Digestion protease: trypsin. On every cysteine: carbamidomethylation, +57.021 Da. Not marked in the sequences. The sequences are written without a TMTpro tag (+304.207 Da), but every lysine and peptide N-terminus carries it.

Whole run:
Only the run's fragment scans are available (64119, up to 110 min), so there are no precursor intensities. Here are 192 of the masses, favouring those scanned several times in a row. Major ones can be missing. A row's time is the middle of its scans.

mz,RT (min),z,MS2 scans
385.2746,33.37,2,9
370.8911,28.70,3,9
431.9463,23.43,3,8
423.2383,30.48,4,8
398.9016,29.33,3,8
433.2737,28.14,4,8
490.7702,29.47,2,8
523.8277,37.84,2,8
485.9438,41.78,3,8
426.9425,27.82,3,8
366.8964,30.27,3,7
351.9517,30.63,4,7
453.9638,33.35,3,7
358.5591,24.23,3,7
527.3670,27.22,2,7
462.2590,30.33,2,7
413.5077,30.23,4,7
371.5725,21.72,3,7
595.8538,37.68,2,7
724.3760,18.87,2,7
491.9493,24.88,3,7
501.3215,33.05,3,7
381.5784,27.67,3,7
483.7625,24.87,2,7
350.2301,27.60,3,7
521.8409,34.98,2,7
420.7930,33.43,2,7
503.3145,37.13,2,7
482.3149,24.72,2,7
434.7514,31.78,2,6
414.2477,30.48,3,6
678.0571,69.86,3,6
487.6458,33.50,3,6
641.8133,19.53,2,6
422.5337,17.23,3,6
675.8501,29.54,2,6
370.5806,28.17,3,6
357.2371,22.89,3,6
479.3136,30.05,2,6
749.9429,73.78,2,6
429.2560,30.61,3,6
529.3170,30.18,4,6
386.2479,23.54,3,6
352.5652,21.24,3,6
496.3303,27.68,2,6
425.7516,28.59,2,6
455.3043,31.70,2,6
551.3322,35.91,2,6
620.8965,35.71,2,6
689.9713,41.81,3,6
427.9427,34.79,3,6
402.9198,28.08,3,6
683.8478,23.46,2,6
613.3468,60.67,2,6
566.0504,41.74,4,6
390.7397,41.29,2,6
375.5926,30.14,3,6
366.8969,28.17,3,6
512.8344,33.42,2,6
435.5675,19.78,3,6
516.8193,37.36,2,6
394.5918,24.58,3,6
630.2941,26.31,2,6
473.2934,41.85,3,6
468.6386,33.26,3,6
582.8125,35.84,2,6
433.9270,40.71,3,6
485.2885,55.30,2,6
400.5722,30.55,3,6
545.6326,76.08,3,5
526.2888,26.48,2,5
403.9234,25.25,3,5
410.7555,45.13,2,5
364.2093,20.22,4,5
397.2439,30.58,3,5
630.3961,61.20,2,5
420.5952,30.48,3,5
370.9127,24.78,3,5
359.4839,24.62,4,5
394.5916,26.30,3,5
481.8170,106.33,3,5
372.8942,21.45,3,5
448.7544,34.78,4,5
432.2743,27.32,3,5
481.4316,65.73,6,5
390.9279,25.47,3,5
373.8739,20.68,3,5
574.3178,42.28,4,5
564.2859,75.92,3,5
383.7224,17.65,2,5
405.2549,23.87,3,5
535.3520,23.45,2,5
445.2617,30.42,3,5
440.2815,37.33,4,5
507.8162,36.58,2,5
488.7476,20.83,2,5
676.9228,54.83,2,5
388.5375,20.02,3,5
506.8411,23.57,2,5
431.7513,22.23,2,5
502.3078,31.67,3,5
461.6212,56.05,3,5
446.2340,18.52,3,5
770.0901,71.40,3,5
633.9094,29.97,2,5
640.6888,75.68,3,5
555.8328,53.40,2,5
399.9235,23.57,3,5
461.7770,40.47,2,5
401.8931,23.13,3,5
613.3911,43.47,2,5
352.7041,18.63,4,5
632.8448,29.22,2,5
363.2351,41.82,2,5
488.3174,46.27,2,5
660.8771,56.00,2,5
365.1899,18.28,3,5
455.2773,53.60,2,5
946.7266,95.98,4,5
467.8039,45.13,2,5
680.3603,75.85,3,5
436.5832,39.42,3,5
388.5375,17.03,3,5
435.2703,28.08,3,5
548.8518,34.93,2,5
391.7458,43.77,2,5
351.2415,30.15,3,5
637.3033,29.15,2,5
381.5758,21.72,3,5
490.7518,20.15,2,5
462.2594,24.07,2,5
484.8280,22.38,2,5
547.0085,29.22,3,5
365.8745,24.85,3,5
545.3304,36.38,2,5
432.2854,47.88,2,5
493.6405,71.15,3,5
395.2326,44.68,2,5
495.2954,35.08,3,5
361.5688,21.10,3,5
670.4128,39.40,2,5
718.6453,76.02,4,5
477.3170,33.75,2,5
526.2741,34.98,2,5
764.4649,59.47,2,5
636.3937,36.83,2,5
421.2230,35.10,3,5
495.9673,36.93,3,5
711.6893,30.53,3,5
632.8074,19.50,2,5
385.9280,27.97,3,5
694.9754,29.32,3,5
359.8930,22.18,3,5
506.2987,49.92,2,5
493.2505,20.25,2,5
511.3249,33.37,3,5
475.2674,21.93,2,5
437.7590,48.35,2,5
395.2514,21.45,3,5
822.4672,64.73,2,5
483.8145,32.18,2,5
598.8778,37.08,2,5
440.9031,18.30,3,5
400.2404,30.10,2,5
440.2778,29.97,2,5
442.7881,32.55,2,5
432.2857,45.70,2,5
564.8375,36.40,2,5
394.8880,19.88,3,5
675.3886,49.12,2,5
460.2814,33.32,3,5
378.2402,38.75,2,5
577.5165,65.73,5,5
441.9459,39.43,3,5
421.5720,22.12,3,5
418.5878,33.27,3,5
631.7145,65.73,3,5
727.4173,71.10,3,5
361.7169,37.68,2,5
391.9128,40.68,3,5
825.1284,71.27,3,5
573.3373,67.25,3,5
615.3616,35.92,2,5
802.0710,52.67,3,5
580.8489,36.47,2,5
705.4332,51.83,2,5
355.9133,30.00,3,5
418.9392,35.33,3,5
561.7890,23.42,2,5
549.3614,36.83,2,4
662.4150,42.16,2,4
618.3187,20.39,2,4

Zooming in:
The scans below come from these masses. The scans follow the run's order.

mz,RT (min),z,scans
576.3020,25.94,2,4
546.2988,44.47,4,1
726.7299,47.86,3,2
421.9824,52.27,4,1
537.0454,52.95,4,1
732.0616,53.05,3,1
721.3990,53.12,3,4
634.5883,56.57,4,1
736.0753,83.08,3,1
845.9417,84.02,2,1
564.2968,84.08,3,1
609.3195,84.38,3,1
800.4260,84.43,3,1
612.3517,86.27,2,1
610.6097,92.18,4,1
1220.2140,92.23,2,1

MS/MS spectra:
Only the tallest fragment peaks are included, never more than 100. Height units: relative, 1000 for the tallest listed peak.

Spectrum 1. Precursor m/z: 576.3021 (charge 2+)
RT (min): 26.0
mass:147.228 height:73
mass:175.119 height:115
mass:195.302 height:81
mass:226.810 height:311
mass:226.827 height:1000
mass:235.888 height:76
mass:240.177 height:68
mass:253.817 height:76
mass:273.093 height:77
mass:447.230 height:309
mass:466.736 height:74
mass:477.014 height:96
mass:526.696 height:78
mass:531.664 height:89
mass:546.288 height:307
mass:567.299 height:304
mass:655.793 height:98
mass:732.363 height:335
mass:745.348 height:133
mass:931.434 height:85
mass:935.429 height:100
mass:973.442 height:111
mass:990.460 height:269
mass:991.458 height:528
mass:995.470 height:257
Best match: no confident match

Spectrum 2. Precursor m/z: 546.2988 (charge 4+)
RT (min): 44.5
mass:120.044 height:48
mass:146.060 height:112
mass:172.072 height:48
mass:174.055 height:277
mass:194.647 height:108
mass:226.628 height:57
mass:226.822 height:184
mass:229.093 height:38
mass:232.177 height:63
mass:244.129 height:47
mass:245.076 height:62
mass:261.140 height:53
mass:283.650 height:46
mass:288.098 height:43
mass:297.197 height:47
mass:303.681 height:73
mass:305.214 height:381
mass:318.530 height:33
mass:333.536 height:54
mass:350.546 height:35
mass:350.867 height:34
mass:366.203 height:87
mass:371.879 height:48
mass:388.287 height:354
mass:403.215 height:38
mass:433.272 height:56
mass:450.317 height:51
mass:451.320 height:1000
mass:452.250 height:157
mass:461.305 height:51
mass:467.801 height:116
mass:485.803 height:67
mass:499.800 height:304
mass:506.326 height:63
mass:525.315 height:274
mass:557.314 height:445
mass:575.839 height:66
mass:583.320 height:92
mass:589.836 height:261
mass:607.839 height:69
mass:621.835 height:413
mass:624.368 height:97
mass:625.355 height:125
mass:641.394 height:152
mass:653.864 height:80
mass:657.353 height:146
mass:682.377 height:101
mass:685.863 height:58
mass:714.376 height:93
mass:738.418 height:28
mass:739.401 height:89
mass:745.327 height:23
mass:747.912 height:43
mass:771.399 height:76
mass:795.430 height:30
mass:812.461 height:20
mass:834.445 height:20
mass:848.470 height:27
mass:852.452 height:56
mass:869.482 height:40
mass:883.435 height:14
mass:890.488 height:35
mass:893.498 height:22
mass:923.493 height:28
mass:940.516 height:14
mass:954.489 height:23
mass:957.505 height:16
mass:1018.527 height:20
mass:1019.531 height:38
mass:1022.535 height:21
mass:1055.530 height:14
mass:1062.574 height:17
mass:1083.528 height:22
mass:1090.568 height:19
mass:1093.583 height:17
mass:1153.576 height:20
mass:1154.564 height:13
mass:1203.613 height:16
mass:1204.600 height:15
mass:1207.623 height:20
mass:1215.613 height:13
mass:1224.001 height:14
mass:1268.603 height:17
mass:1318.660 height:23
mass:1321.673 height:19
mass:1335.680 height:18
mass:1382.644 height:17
Best match: M[Oxidation]NKDEAGGNW[Trp->Kynurenin]K
Match confidence: fairly confident
Close rivals: none found
Labelled peaks: 451.320 = y1, 641.394 = y2, 812.461 = y4, 869.482 = y5, 940.516 = y6, 452.250 = b1, 499.800 = b3^2+, 557.314 = b4^2+, 621.835 = b5^2+, 657.353 = b6^2+, 685.863 = b7^2+, 714.376 = b8^2+, 771.399 = b9^2+, 624.368 = y2-NH3, 795.430 = y4-NH3, 852.452 = y5-NH3, 923.493 = y6-NH3, 172.072 = internal-GN, 229.093 = internal-GGN, 245.076 = internal-DE, 305.214 = tag ion

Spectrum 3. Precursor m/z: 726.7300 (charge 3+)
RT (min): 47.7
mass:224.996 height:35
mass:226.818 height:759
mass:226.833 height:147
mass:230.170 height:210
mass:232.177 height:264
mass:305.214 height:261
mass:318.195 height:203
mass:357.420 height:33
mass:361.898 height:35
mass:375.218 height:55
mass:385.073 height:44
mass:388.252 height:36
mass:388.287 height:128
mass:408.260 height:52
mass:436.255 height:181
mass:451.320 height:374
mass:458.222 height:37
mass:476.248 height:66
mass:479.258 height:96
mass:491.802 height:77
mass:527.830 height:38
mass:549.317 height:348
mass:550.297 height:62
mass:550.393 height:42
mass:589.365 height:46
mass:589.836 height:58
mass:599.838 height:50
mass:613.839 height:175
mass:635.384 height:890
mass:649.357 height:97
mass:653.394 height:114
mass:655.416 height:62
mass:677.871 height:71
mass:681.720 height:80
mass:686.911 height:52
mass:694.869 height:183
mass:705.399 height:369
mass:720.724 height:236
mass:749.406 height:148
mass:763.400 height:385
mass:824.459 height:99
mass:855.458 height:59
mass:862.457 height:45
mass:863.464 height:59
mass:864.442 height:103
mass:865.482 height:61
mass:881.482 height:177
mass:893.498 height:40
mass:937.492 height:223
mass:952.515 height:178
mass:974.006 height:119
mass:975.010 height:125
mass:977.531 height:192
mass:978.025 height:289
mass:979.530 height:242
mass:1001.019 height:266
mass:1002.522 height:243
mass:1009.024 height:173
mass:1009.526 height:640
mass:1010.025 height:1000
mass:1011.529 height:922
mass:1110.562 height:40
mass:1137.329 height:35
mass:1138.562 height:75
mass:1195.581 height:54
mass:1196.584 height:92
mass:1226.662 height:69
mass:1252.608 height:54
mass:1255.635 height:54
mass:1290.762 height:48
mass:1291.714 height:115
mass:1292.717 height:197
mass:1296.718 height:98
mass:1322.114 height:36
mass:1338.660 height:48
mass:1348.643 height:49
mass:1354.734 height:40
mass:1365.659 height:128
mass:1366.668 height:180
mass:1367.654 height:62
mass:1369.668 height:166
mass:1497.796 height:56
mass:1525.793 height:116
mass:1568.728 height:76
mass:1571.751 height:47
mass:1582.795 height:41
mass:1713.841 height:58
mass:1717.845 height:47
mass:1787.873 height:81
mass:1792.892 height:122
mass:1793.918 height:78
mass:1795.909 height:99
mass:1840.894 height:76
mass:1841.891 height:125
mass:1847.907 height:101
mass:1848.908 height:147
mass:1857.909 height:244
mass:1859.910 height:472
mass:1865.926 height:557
Best match: MNKDEAGGNW[Oxidation]K
Match confidence: fairly confident
Close rivals: none found
Labelled peaks: 451.320 = y1, 653.394 = y2, 824.459 = y4, 881.482 = y5, 952.515 = y6, 1196.584 = y8, 436.255 = b1, 550.297 = b2, 491.802 = b3^2+, 549.317 = b4^2+, 1226.662 = b5, 613.839 = b5^2+, 649.357 = b6^2+, 1354.734 = b7, 677.871 = b7^2+, 1525.793 = b9, 763.400 = b9^2+, 864.442 = b10^2+, 635.384 = y2-H2O, 863.464 = y10-NH3^2+, 408.260 = a1, 1497.796 = a9, 720.724 = p-H2O^3+, 305.214 = tag ion

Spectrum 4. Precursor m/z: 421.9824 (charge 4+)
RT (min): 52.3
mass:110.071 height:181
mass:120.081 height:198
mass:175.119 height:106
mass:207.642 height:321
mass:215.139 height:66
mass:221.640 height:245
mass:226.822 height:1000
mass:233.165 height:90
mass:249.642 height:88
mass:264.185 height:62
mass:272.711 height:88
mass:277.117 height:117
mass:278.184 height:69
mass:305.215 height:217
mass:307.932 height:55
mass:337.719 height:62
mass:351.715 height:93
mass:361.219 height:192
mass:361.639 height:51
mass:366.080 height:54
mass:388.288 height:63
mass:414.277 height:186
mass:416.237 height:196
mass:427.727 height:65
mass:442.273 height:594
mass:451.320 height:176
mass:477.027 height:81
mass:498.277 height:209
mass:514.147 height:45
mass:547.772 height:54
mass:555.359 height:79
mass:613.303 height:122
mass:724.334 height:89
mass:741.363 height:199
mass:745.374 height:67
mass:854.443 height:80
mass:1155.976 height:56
Best match: HLFEIQN[Deamidated]HSVR
Match confidence: confident
Close rivals: none found
Labelled peaks: 175.119 = y1, 361.219 = y3, 498.277 = y4, 249.642 = y4^2+, 613.303 = y5, 741.363 = y6, 854.443 = y7, 427.727 = y7^2+, 442.273 = b1, 221.640 = b1^2+, 555.359 = b2, 278.184 = b2^2+, 351.715 = b3^2+, 416.237 = b4^2+, 724.334 = y6-NH3, 414.277 = a1, 277.117 = internal-FE, 110.071 = immonium H, 120.081 = immonium F, 305.215 = tag ion

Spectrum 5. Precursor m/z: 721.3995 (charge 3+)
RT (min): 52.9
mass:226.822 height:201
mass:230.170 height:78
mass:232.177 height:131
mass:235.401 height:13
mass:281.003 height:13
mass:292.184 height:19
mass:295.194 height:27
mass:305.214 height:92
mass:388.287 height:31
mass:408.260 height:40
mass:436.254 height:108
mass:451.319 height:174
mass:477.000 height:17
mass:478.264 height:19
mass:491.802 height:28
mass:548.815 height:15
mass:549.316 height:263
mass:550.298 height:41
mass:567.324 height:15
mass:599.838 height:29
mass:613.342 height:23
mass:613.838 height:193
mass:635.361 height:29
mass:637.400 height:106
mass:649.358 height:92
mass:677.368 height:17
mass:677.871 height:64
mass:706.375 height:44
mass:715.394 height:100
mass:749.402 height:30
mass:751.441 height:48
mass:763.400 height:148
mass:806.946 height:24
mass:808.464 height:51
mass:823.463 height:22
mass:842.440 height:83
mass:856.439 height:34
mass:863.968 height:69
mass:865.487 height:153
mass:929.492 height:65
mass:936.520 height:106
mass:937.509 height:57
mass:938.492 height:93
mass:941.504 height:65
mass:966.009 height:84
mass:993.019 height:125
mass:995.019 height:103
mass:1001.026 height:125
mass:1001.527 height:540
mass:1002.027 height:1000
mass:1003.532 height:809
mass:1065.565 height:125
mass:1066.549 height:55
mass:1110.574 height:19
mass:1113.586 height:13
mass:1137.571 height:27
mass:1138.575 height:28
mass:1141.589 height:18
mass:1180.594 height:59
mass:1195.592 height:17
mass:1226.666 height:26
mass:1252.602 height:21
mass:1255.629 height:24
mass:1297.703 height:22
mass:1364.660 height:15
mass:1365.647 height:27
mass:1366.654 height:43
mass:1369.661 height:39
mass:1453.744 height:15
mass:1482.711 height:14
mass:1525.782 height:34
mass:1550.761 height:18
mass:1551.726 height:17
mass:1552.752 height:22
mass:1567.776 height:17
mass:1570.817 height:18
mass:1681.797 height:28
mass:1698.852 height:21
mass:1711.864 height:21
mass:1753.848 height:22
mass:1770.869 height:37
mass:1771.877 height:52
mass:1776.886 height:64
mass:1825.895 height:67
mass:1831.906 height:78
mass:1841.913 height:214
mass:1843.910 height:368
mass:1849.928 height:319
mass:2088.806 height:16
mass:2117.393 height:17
Relative to scan 3, the neutral mass is about 15.99 Da lighter. Recurring here: that scan's b4^2+, b5, b5^2+, b6^2+, b7^2+, b9, b9^2+ and y1. Shifted by that mass, divided by the ion's charge: scan 3's b10^2+ to 856.439, y2 to 637.400, y4 to 808.464, y5 to 865.487, y6 to 936.520.
Best match: MNKDEAGGNWK
Match confidence: confident
Close rivals: none found
Labelled peaks: 451.319 = y1, 637.400 = y2, 751.441 = y3, 808.464 = y4, 865.487 = y5, 936.520 = y6, 1065.565 = y7, 1180.594 = y8, 806.946 = y9^2+, 863.968 = y10^2+, 436.254 = b1, 550.298 = b2, 491.802 = b3^2+, 549.316 = b4^2+, 1226.666 = b5, 613.838 = b5^2+, 1297.703 = b6, 649.358 = b6^2+, 677.871 = b7^2+, 706.375 = b8^2+, 1525.782 = b9, 763.400 = b9^2+, 1711.864 = b10, 856.439 = b10^2+, 408.260 = a1, 715.394 = p-H2O^3+, 305.214 = tag ion

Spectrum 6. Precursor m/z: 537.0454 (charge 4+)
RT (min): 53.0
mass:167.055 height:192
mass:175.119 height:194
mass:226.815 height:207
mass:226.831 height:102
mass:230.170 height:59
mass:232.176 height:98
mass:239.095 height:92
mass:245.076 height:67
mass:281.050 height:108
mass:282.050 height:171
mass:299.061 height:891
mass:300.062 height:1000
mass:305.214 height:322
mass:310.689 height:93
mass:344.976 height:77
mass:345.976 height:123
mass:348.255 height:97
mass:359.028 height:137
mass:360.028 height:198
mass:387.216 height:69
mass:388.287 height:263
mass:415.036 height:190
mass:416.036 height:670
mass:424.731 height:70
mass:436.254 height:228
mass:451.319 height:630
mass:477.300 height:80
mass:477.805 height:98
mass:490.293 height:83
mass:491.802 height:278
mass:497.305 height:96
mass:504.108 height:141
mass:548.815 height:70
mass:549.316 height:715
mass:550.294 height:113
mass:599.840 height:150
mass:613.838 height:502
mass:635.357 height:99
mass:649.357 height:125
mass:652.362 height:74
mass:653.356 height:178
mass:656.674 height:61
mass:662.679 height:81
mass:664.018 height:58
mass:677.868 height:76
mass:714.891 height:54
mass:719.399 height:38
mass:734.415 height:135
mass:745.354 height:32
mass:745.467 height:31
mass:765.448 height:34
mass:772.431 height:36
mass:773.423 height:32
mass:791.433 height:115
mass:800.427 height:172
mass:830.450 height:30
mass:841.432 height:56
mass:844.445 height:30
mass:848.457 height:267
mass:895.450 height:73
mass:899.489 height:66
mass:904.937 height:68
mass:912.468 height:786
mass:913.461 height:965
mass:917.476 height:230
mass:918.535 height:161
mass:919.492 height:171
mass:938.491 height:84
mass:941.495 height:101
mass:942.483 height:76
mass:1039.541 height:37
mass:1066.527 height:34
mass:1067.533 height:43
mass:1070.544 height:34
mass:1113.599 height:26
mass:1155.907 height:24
Compared with scan 5, this peptide measures about 17.02 Da lighter. The peaks in common include that scan's b1, b2, b3^2+, b4^2+, b5^2+, b6^2+, b7^2+ and y1. Shifted by that mass: scan 5's y3 to 734.415, y4 to 791.433, y5 to 848.457, y6 to 919.492.
Best match: MNKDEAGGN[Ammonia-loss]WK
Match confidence: leaning
Close rivals: none found
Labelled peaks: 451.319 = y1, 734.415 = y3, 791.433 = y4, 848.457 = y5, 424.731 = y5^2+, 919.492 = y6, 436.254 = b1, 550.294 = b2, 491.802 = b3^2+, 549.316 = b4^2+, 613.838 = b5^2+, 649.357 = b6^2+, 677.868 = b7^2+, 310.689 = y2-NH3^2+, 773.423 = y4-H2O, 305.214 = tag ion

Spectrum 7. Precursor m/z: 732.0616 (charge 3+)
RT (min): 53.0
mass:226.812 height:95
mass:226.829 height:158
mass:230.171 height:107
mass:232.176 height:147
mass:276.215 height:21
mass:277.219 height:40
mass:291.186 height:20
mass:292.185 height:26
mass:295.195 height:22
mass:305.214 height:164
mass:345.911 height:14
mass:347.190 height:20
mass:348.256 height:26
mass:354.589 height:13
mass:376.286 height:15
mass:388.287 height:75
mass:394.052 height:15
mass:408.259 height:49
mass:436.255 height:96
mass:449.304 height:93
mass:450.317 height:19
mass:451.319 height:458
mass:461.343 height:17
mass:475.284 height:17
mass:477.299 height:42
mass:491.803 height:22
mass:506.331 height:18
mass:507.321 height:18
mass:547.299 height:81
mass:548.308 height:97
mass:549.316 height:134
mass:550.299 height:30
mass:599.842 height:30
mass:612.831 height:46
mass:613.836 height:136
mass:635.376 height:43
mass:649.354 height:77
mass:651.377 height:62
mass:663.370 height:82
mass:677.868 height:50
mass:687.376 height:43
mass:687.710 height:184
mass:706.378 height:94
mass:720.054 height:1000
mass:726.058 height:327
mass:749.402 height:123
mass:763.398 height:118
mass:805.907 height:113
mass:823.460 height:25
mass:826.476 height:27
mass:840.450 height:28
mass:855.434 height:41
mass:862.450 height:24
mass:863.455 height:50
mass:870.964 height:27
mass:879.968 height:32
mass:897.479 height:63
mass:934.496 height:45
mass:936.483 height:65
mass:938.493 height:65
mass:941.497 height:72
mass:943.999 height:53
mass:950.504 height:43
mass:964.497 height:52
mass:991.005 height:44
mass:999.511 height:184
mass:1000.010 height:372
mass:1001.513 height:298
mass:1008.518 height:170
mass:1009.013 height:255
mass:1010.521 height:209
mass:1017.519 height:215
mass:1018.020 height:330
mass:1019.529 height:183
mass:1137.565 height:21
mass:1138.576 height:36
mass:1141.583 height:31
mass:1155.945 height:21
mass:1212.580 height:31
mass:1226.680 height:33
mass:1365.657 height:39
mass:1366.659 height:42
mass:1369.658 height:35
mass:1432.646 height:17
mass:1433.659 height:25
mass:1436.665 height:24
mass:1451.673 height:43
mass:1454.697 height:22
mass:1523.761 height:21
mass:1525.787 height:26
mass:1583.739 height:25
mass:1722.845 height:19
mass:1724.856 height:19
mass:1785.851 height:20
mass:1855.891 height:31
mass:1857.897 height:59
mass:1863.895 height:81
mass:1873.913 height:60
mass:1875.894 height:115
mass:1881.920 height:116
Against scan 5, this peptide measures about 31.99 Da heavier. The peaks in common include that scan's b5, b5^2+, b6^2+, b7^2+, b8^2+, b9, b9^2+ and y1. Moved by the same mass, divided by the ion's charge: scan 5's y4 to 840.450, y5 to 897.479, y8 to 1212.580, y10^2+ to 879.968.
Best match: MNKDEAGGNW[Dioxidation]K
Match confidence: fairly confident
Close rivals: none found
Labelled peaks: 451.319 = y1, 840.450 = y4, 897.479 = y5, 1212.580 = y8, 879.968 = y10^2+, 436.255 = b1, 550.299 = b2, 491.803 = b3^2+, 549.316 = b4^2+, 1226.680 = b5, 613.836 = b5^2+, 649.354 = b6^2+, 677.868 = b7^2+, 706.378 = b8^2+, 1525.787 = b9, 763.398 = b9^2+, 651.377 = y2-H2O, 870.964 = y10-H2O^2+, 408.259 = a1, 726.058 = p-H2O^3+, 305.214 = tag ion

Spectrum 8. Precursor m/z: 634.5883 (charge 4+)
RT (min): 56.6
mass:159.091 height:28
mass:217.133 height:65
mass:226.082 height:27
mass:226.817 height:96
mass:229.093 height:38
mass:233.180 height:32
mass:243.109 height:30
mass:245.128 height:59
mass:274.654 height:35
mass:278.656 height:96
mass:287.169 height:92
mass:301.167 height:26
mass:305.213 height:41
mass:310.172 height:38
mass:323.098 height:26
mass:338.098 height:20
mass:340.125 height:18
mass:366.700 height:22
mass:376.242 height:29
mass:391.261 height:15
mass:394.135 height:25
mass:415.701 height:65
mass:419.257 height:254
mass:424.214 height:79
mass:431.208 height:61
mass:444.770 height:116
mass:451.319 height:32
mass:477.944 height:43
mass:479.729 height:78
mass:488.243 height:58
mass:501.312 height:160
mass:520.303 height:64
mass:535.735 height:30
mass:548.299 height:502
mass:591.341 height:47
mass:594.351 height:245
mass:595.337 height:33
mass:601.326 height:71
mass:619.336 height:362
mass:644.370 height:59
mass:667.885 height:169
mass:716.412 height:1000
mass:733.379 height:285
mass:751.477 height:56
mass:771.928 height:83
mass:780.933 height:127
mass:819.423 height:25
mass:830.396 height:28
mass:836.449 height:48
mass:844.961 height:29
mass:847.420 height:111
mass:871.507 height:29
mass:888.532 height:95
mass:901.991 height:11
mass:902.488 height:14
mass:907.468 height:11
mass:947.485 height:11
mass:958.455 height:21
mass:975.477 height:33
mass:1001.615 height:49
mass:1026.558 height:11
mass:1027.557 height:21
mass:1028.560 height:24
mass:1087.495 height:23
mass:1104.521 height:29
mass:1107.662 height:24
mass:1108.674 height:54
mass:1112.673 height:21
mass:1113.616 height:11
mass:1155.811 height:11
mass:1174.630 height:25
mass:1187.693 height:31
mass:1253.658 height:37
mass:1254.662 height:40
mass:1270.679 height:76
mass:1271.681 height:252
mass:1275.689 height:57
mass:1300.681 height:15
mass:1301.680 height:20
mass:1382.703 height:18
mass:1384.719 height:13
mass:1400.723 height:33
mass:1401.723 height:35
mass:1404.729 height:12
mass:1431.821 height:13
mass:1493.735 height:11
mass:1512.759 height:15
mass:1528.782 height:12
Best match: NEANNQEPFWLHSGKR
Match confidence: confident
Close rivals: none found
Labelled peaks: 751.477 = y4, 376.242 = y4^2+, 888.532 = y5, 444.770 = y5^2+, 1001.615 = y6, 501.312 = y6^2+, 1187.693 = y7, 594.351 = y7^2+, 667.885 = y8^2+, 1431.821 = y9, 716.412 = y9^2+, 477.944 = y9^3+, 780.933 = y10^2+, 844.961 = y11^2+, 901.991 = y12^2+, 419.257 = b1, 548.299 = b2, 619.336 = b3, 733.379 = b4, 847.420 = b5, 975.477 = b6, 1104.521 = b7, 871.507 = y5-NH3, 771.928 = y10-H2O^2+, 836.449 = y11-NH3^2+, 601.326 = b3-H2O, 830.396 = b5-NH3, 958.455 = b6-NH3, 1087.495 = b7-NH3, 391.261 = a1, 520.303 = a2, 591.341 = a3, 819.423 = a5, 947.485 = a6, 217.133 = internal-PF-CO, 229.093 = internal-NN, 243.109 = internal-NQ, 245.128 = internal-PF, 431.208 = internal-PFW, 159.091 = immonium W, 305.213 = tag ion, 902.488 = y12^2+ M+1

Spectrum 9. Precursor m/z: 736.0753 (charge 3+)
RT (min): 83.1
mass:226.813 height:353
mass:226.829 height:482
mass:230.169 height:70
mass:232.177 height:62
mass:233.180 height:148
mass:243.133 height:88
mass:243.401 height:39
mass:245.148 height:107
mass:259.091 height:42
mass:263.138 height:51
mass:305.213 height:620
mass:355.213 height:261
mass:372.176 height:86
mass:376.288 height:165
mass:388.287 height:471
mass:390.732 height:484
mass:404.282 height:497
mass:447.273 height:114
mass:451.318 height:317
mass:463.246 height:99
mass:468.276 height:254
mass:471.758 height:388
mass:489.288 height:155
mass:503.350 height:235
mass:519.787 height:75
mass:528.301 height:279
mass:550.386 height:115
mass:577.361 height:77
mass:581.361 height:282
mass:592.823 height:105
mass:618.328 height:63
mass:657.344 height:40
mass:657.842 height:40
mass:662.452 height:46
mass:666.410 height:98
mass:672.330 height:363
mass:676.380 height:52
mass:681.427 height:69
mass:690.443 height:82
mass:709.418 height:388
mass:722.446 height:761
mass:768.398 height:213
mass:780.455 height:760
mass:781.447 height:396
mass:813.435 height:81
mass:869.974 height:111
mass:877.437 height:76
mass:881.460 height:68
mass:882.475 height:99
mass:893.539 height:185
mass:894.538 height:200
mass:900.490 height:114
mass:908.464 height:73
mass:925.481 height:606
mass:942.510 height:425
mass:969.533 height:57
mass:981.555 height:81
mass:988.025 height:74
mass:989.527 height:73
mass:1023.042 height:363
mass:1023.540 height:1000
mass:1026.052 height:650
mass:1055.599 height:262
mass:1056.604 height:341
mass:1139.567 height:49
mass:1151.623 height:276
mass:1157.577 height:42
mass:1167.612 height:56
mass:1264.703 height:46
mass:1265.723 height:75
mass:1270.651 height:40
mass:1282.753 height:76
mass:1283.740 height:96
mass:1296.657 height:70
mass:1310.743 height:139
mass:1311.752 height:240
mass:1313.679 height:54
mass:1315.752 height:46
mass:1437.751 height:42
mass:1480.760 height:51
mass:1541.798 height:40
Best match: YLQALEELPLNEGTRR
Match confidence: confident
Close rivals: none found
Labelled peaks: 489.288 = y4, 245.148 = y4^2+, 618.328 = y5, 942.510 = y8, 471.758 = y8^2+, 1055.599 = y9, 528.301 = y9^2+, 592.823 = y10^2+, 1313.679 = y11, 657.344 = y11^2+, 813.435 = y14^2+, 869.974 = y15^2+, 468.276 = b1, 581.361 = b2, 709.418 = b3, 780.455 = b4, 893.539 = b5, 1151.623 = b7, 1264.703 = b8, 925.481 = y8-NH3, 463.246 = y8-NH3^2+, 519.787 = y9-NH3^2+, 1167.612 = y10-NH3, 1296.657 = y11-NH3, 1480.760 = y13-NH3, 681.427 = a3, 372.176 = internal-LEE, 305.213 = tag ion, 657.842 = y11^2+ M+1, 894.538 = b5 M+1, 1056.604 = y9 M+1

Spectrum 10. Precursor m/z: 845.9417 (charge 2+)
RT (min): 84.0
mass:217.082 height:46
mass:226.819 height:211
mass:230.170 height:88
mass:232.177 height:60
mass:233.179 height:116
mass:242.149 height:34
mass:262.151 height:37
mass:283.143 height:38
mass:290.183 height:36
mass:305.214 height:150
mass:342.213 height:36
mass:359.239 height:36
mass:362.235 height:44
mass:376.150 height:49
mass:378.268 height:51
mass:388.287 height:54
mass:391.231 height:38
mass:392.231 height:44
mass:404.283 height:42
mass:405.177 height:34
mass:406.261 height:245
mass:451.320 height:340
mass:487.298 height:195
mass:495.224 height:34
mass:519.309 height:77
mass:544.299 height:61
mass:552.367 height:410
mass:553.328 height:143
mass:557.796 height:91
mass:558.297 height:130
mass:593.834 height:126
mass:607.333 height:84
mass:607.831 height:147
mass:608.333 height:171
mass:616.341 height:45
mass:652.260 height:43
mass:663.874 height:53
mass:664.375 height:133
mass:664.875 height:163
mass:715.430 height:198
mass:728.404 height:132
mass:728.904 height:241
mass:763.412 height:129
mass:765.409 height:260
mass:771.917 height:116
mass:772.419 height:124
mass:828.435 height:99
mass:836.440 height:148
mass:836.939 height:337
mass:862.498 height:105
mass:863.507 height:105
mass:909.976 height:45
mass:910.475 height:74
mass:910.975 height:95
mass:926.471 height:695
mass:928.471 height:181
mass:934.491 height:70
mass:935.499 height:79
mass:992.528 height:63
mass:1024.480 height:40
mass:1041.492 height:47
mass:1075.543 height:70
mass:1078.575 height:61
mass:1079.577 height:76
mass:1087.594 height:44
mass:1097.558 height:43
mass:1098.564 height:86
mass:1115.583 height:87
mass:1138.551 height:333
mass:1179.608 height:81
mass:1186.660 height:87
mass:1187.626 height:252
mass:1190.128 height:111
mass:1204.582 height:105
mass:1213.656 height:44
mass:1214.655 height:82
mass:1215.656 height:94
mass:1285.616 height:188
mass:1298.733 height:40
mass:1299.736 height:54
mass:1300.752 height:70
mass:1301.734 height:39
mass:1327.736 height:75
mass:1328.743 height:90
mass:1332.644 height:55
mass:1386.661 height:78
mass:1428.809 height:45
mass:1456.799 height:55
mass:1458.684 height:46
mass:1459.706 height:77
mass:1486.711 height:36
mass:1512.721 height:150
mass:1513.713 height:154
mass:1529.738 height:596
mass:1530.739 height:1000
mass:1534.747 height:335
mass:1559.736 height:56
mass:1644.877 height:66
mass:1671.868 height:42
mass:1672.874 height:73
Best match: TFPDYFEQLAR
Match confidence: confident
Close rivals: none found
Labelled peaks: 359.239 = y3, 487.298 = y4, 616.341 = y5, 763.412 = y6, 926.471 = y7, 1041.492 = y8, 1138.551 = y9, 1285.616 = y10, 406.261 = b1, 553.328 = b2, 765.409 = b4, 928.471 = b5, 1075.543 = b6, 1204.582 = b7, 1332.644 = b8, 342.213 = y3-NH3, 1024.480 = y8-NH3, 378.268 = a1, 836.939 = p-H2O^2+, 376.150 = internal-PDY, 405.177 = internal-FEQ, 652.260 = internal-PDYFE, 305.214 = tag ion
Likely co-fragmented peptide: VDREFYVLQSEFYTK [z=3] - 451.320 = y1, 519.309 = b2, 552.367 = y2, 715.430 = y3, 862.498 = y4, 1078.575 = y6, 1213.656 = b7

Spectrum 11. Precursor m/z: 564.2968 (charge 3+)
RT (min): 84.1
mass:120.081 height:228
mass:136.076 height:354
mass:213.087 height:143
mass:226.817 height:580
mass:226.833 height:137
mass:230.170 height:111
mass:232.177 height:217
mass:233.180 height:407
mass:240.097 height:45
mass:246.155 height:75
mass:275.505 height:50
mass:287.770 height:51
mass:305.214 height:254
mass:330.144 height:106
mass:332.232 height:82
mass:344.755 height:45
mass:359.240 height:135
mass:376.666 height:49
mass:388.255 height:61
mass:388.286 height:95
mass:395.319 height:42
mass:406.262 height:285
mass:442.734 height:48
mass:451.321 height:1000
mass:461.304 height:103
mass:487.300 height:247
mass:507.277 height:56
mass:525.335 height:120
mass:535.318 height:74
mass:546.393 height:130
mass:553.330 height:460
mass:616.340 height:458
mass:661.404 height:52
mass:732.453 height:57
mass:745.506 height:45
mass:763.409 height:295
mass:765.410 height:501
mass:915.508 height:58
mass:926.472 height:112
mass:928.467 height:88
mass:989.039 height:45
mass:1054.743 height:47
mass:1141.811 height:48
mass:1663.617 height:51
Same neutral mass as scan 10, at another charge and at about the same time. Shared peaks include scan 10's b2, b4, b5, y3, y4, y5, y6 and y7.
Best match: TFPDYFEQLAR
Match confidence: confident
Close rivals: none found
Labelled peaks: 246.155 = y2, 359.240 = y3, 487.300 = y4, 616.340 = y5, 763.409 = y6, 926.472 = y7, 406.262 = b1, 553.330 = b2, 765.410 = b4, 928.467 = b5, 535.318 = b2-H2O, 525.335 = a2, 213.087 = internal-PD, 120.081 = immonium F, 136.076 = immonium Y, 305.214 = tag ion

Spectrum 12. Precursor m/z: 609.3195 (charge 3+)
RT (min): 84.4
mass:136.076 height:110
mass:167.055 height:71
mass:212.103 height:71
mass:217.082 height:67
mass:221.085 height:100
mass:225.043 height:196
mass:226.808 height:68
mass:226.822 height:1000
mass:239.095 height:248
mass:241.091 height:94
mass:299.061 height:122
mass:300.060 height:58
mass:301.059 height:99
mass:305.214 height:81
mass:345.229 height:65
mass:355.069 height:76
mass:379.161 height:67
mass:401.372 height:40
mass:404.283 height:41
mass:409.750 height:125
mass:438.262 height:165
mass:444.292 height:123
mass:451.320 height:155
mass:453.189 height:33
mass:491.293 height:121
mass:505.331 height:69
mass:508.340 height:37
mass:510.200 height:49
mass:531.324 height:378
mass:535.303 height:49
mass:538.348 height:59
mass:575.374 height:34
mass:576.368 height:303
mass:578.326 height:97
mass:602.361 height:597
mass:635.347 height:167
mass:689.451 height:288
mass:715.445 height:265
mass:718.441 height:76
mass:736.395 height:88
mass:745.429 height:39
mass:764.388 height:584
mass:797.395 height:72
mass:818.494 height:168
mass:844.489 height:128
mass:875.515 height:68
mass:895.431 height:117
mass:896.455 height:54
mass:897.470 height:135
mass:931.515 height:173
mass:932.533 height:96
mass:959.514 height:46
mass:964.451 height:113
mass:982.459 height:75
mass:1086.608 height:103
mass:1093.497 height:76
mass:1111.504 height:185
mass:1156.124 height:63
Best match: WSGEMSEIASGVLR
Match confidence: confident
Close rivals: none found
Labelled peaks: 444.292 = y4, 531.324 = y5, 602.361 = y6, 715.445 = y7, 844.489 = y8, 931.515 = y9, 491.293 = b1, 578.326 = b2, 635.347 = b3, 764.388 = b4, 895.431 = b5, 982.459 = b6, 1111.504 = b7, 964.451 = b6-H2O, 1093.497 = b7-H2O, 736.395 = a4, 305.214 = tag ion

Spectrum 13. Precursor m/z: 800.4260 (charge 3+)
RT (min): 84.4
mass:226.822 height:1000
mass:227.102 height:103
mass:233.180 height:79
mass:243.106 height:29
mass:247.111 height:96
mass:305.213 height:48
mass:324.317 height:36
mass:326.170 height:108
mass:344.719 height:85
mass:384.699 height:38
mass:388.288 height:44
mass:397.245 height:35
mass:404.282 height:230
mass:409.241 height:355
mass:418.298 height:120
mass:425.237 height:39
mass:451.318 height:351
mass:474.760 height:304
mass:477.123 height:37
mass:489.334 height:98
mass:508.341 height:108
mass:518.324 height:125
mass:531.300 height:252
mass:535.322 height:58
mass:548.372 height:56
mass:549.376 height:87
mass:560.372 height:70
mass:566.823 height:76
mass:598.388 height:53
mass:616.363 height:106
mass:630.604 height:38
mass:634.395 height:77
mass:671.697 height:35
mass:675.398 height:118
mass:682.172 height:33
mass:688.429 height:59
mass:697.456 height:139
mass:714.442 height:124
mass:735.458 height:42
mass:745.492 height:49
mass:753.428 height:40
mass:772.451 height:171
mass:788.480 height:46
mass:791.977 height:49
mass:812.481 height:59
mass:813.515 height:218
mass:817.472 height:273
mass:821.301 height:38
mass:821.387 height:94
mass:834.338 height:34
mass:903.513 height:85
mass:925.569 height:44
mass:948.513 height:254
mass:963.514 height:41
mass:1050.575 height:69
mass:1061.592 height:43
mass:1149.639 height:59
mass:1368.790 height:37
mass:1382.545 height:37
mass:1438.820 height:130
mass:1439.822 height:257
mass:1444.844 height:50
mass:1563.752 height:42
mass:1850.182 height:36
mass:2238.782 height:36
Best match: ILEQCLNN[Deamidated]MPEGPFK
Match confidence: tentative
Close rivals: ILEQCLN[Deamidated]NMPEGPFK [doubtful]
Labelled peaks (top candidate): 451.318 = y1, 598.388 = y2, 418.298 = b1, 788.480 = b4, 948.513 = b5, 1061.592 = b6, 305.213 = tag ion

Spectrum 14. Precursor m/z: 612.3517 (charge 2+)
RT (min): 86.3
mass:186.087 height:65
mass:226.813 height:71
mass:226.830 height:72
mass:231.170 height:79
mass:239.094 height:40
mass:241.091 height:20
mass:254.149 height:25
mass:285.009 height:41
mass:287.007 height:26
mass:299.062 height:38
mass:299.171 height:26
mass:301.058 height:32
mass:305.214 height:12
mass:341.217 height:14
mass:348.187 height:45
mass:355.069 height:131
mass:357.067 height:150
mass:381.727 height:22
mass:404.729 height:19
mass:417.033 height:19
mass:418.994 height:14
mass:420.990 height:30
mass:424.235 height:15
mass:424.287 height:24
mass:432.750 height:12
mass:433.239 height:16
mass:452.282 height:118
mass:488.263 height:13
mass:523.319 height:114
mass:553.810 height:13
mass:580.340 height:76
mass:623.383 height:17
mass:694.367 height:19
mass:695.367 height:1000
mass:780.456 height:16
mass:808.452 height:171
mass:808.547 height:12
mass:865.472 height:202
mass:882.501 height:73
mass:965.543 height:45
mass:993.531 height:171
Best match: unidentified

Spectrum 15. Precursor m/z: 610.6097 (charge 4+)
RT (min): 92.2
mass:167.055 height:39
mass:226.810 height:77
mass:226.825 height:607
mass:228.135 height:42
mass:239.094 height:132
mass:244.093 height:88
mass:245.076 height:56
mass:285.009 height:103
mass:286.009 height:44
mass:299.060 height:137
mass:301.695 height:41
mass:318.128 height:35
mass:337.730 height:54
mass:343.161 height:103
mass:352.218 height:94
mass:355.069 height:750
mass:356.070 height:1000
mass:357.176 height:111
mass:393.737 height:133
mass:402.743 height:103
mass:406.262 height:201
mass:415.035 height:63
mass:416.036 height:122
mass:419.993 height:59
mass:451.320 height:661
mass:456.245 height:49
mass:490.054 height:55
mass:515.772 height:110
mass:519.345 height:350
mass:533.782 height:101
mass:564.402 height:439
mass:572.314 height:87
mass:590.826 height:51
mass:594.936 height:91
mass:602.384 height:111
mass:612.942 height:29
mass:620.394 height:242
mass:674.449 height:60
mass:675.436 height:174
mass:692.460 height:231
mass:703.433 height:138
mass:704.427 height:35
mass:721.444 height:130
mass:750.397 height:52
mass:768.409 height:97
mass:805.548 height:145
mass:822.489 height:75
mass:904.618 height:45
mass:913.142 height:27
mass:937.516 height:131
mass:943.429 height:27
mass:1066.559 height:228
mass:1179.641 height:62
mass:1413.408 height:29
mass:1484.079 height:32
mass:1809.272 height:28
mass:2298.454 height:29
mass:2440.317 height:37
Best match: TITTTDELLNEVIQLK
Match confidence: confident
Close rivals: none found
Labelled peaks: 451.320 = y1, 564.402 = y2, 692.460 = y3, 805.548 = y4, 904.618 = y5, 406.262 = b1, 519.345 = b2, 620.394 = b3, 721.444 = b4, 822.489 = b5, 937.516 = b6, 1066.559 = b7, 1179.641 = b8, 674.449 = y3-H2O, 675.436 = y3-NH3, 602.384 = b3-H2O, 703.433 = b4-H2O, 228.135 = internal-LN, 244.093 = internal-NE, 245.076 = internal-DE, 318.128 = internal-TTD, 343.161 = internal-NEV, 357.176 = internal-LNE, 456.245 = internal-LNEV

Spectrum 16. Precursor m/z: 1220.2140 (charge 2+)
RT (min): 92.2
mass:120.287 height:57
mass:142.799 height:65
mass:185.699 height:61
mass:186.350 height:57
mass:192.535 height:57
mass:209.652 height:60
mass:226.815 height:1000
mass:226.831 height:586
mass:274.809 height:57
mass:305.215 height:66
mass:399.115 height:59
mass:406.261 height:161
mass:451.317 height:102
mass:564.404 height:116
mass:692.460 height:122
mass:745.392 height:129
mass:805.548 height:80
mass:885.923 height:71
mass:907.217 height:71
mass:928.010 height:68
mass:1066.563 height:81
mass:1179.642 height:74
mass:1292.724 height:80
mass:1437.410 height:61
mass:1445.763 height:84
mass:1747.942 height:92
Same neutral mass as scan 15, at another charge and at about the same time. Shared peaks include scan 15's b1, b7, b8, y1, y2, y3 and y4.
Best match: TITTTDELLNEVIQLK
Match confidence: confident
Close rivals: none found
Labelled peaks: 451.317 = y1, 564.404 = y2, 692.460 = y3, 805.548 = y4, 406.261 = b1, 1066.563 = b7, 1179.642 = b8, 1292.724 = b9, 1747.942 = b13, 305.215 = tag ion

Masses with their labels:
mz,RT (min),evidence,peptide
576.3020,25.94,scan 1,unassigned
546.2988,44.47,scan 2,M[Oxidation]NKDEAGGNW[Trp->Kynurenin]K
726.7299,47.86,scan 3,MNKDEAGGNW[Oxidation]K
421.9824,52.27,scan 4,HLFEIQN[Deamidated]HSVR
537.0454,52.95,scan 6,MNKDEAGGN[Ammonia-loss]WK (uncertain)
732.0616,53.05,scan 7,MNKDEAGGNW[Dioxidation]K
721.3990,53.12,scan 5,MNKDEAGGNWK
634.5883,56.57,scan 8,NEANNQEPFWLHSGKR
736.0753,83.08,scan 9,YLQALEELPLNEGTRR
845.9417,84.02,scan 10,TFPDYFEQLAR
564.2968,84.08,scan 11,TFPDYFEQLAR
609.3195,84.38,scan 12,WSGEMSEIASGVLR
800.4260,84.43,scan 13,ILEQCLNN[Deamidated]MPEGPFK (only a guess)
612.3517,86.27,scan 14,unassigned
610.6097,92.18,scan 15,TITTTDELLNEVIQLK
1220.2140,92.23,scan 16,TITTTDELLNEVIQLK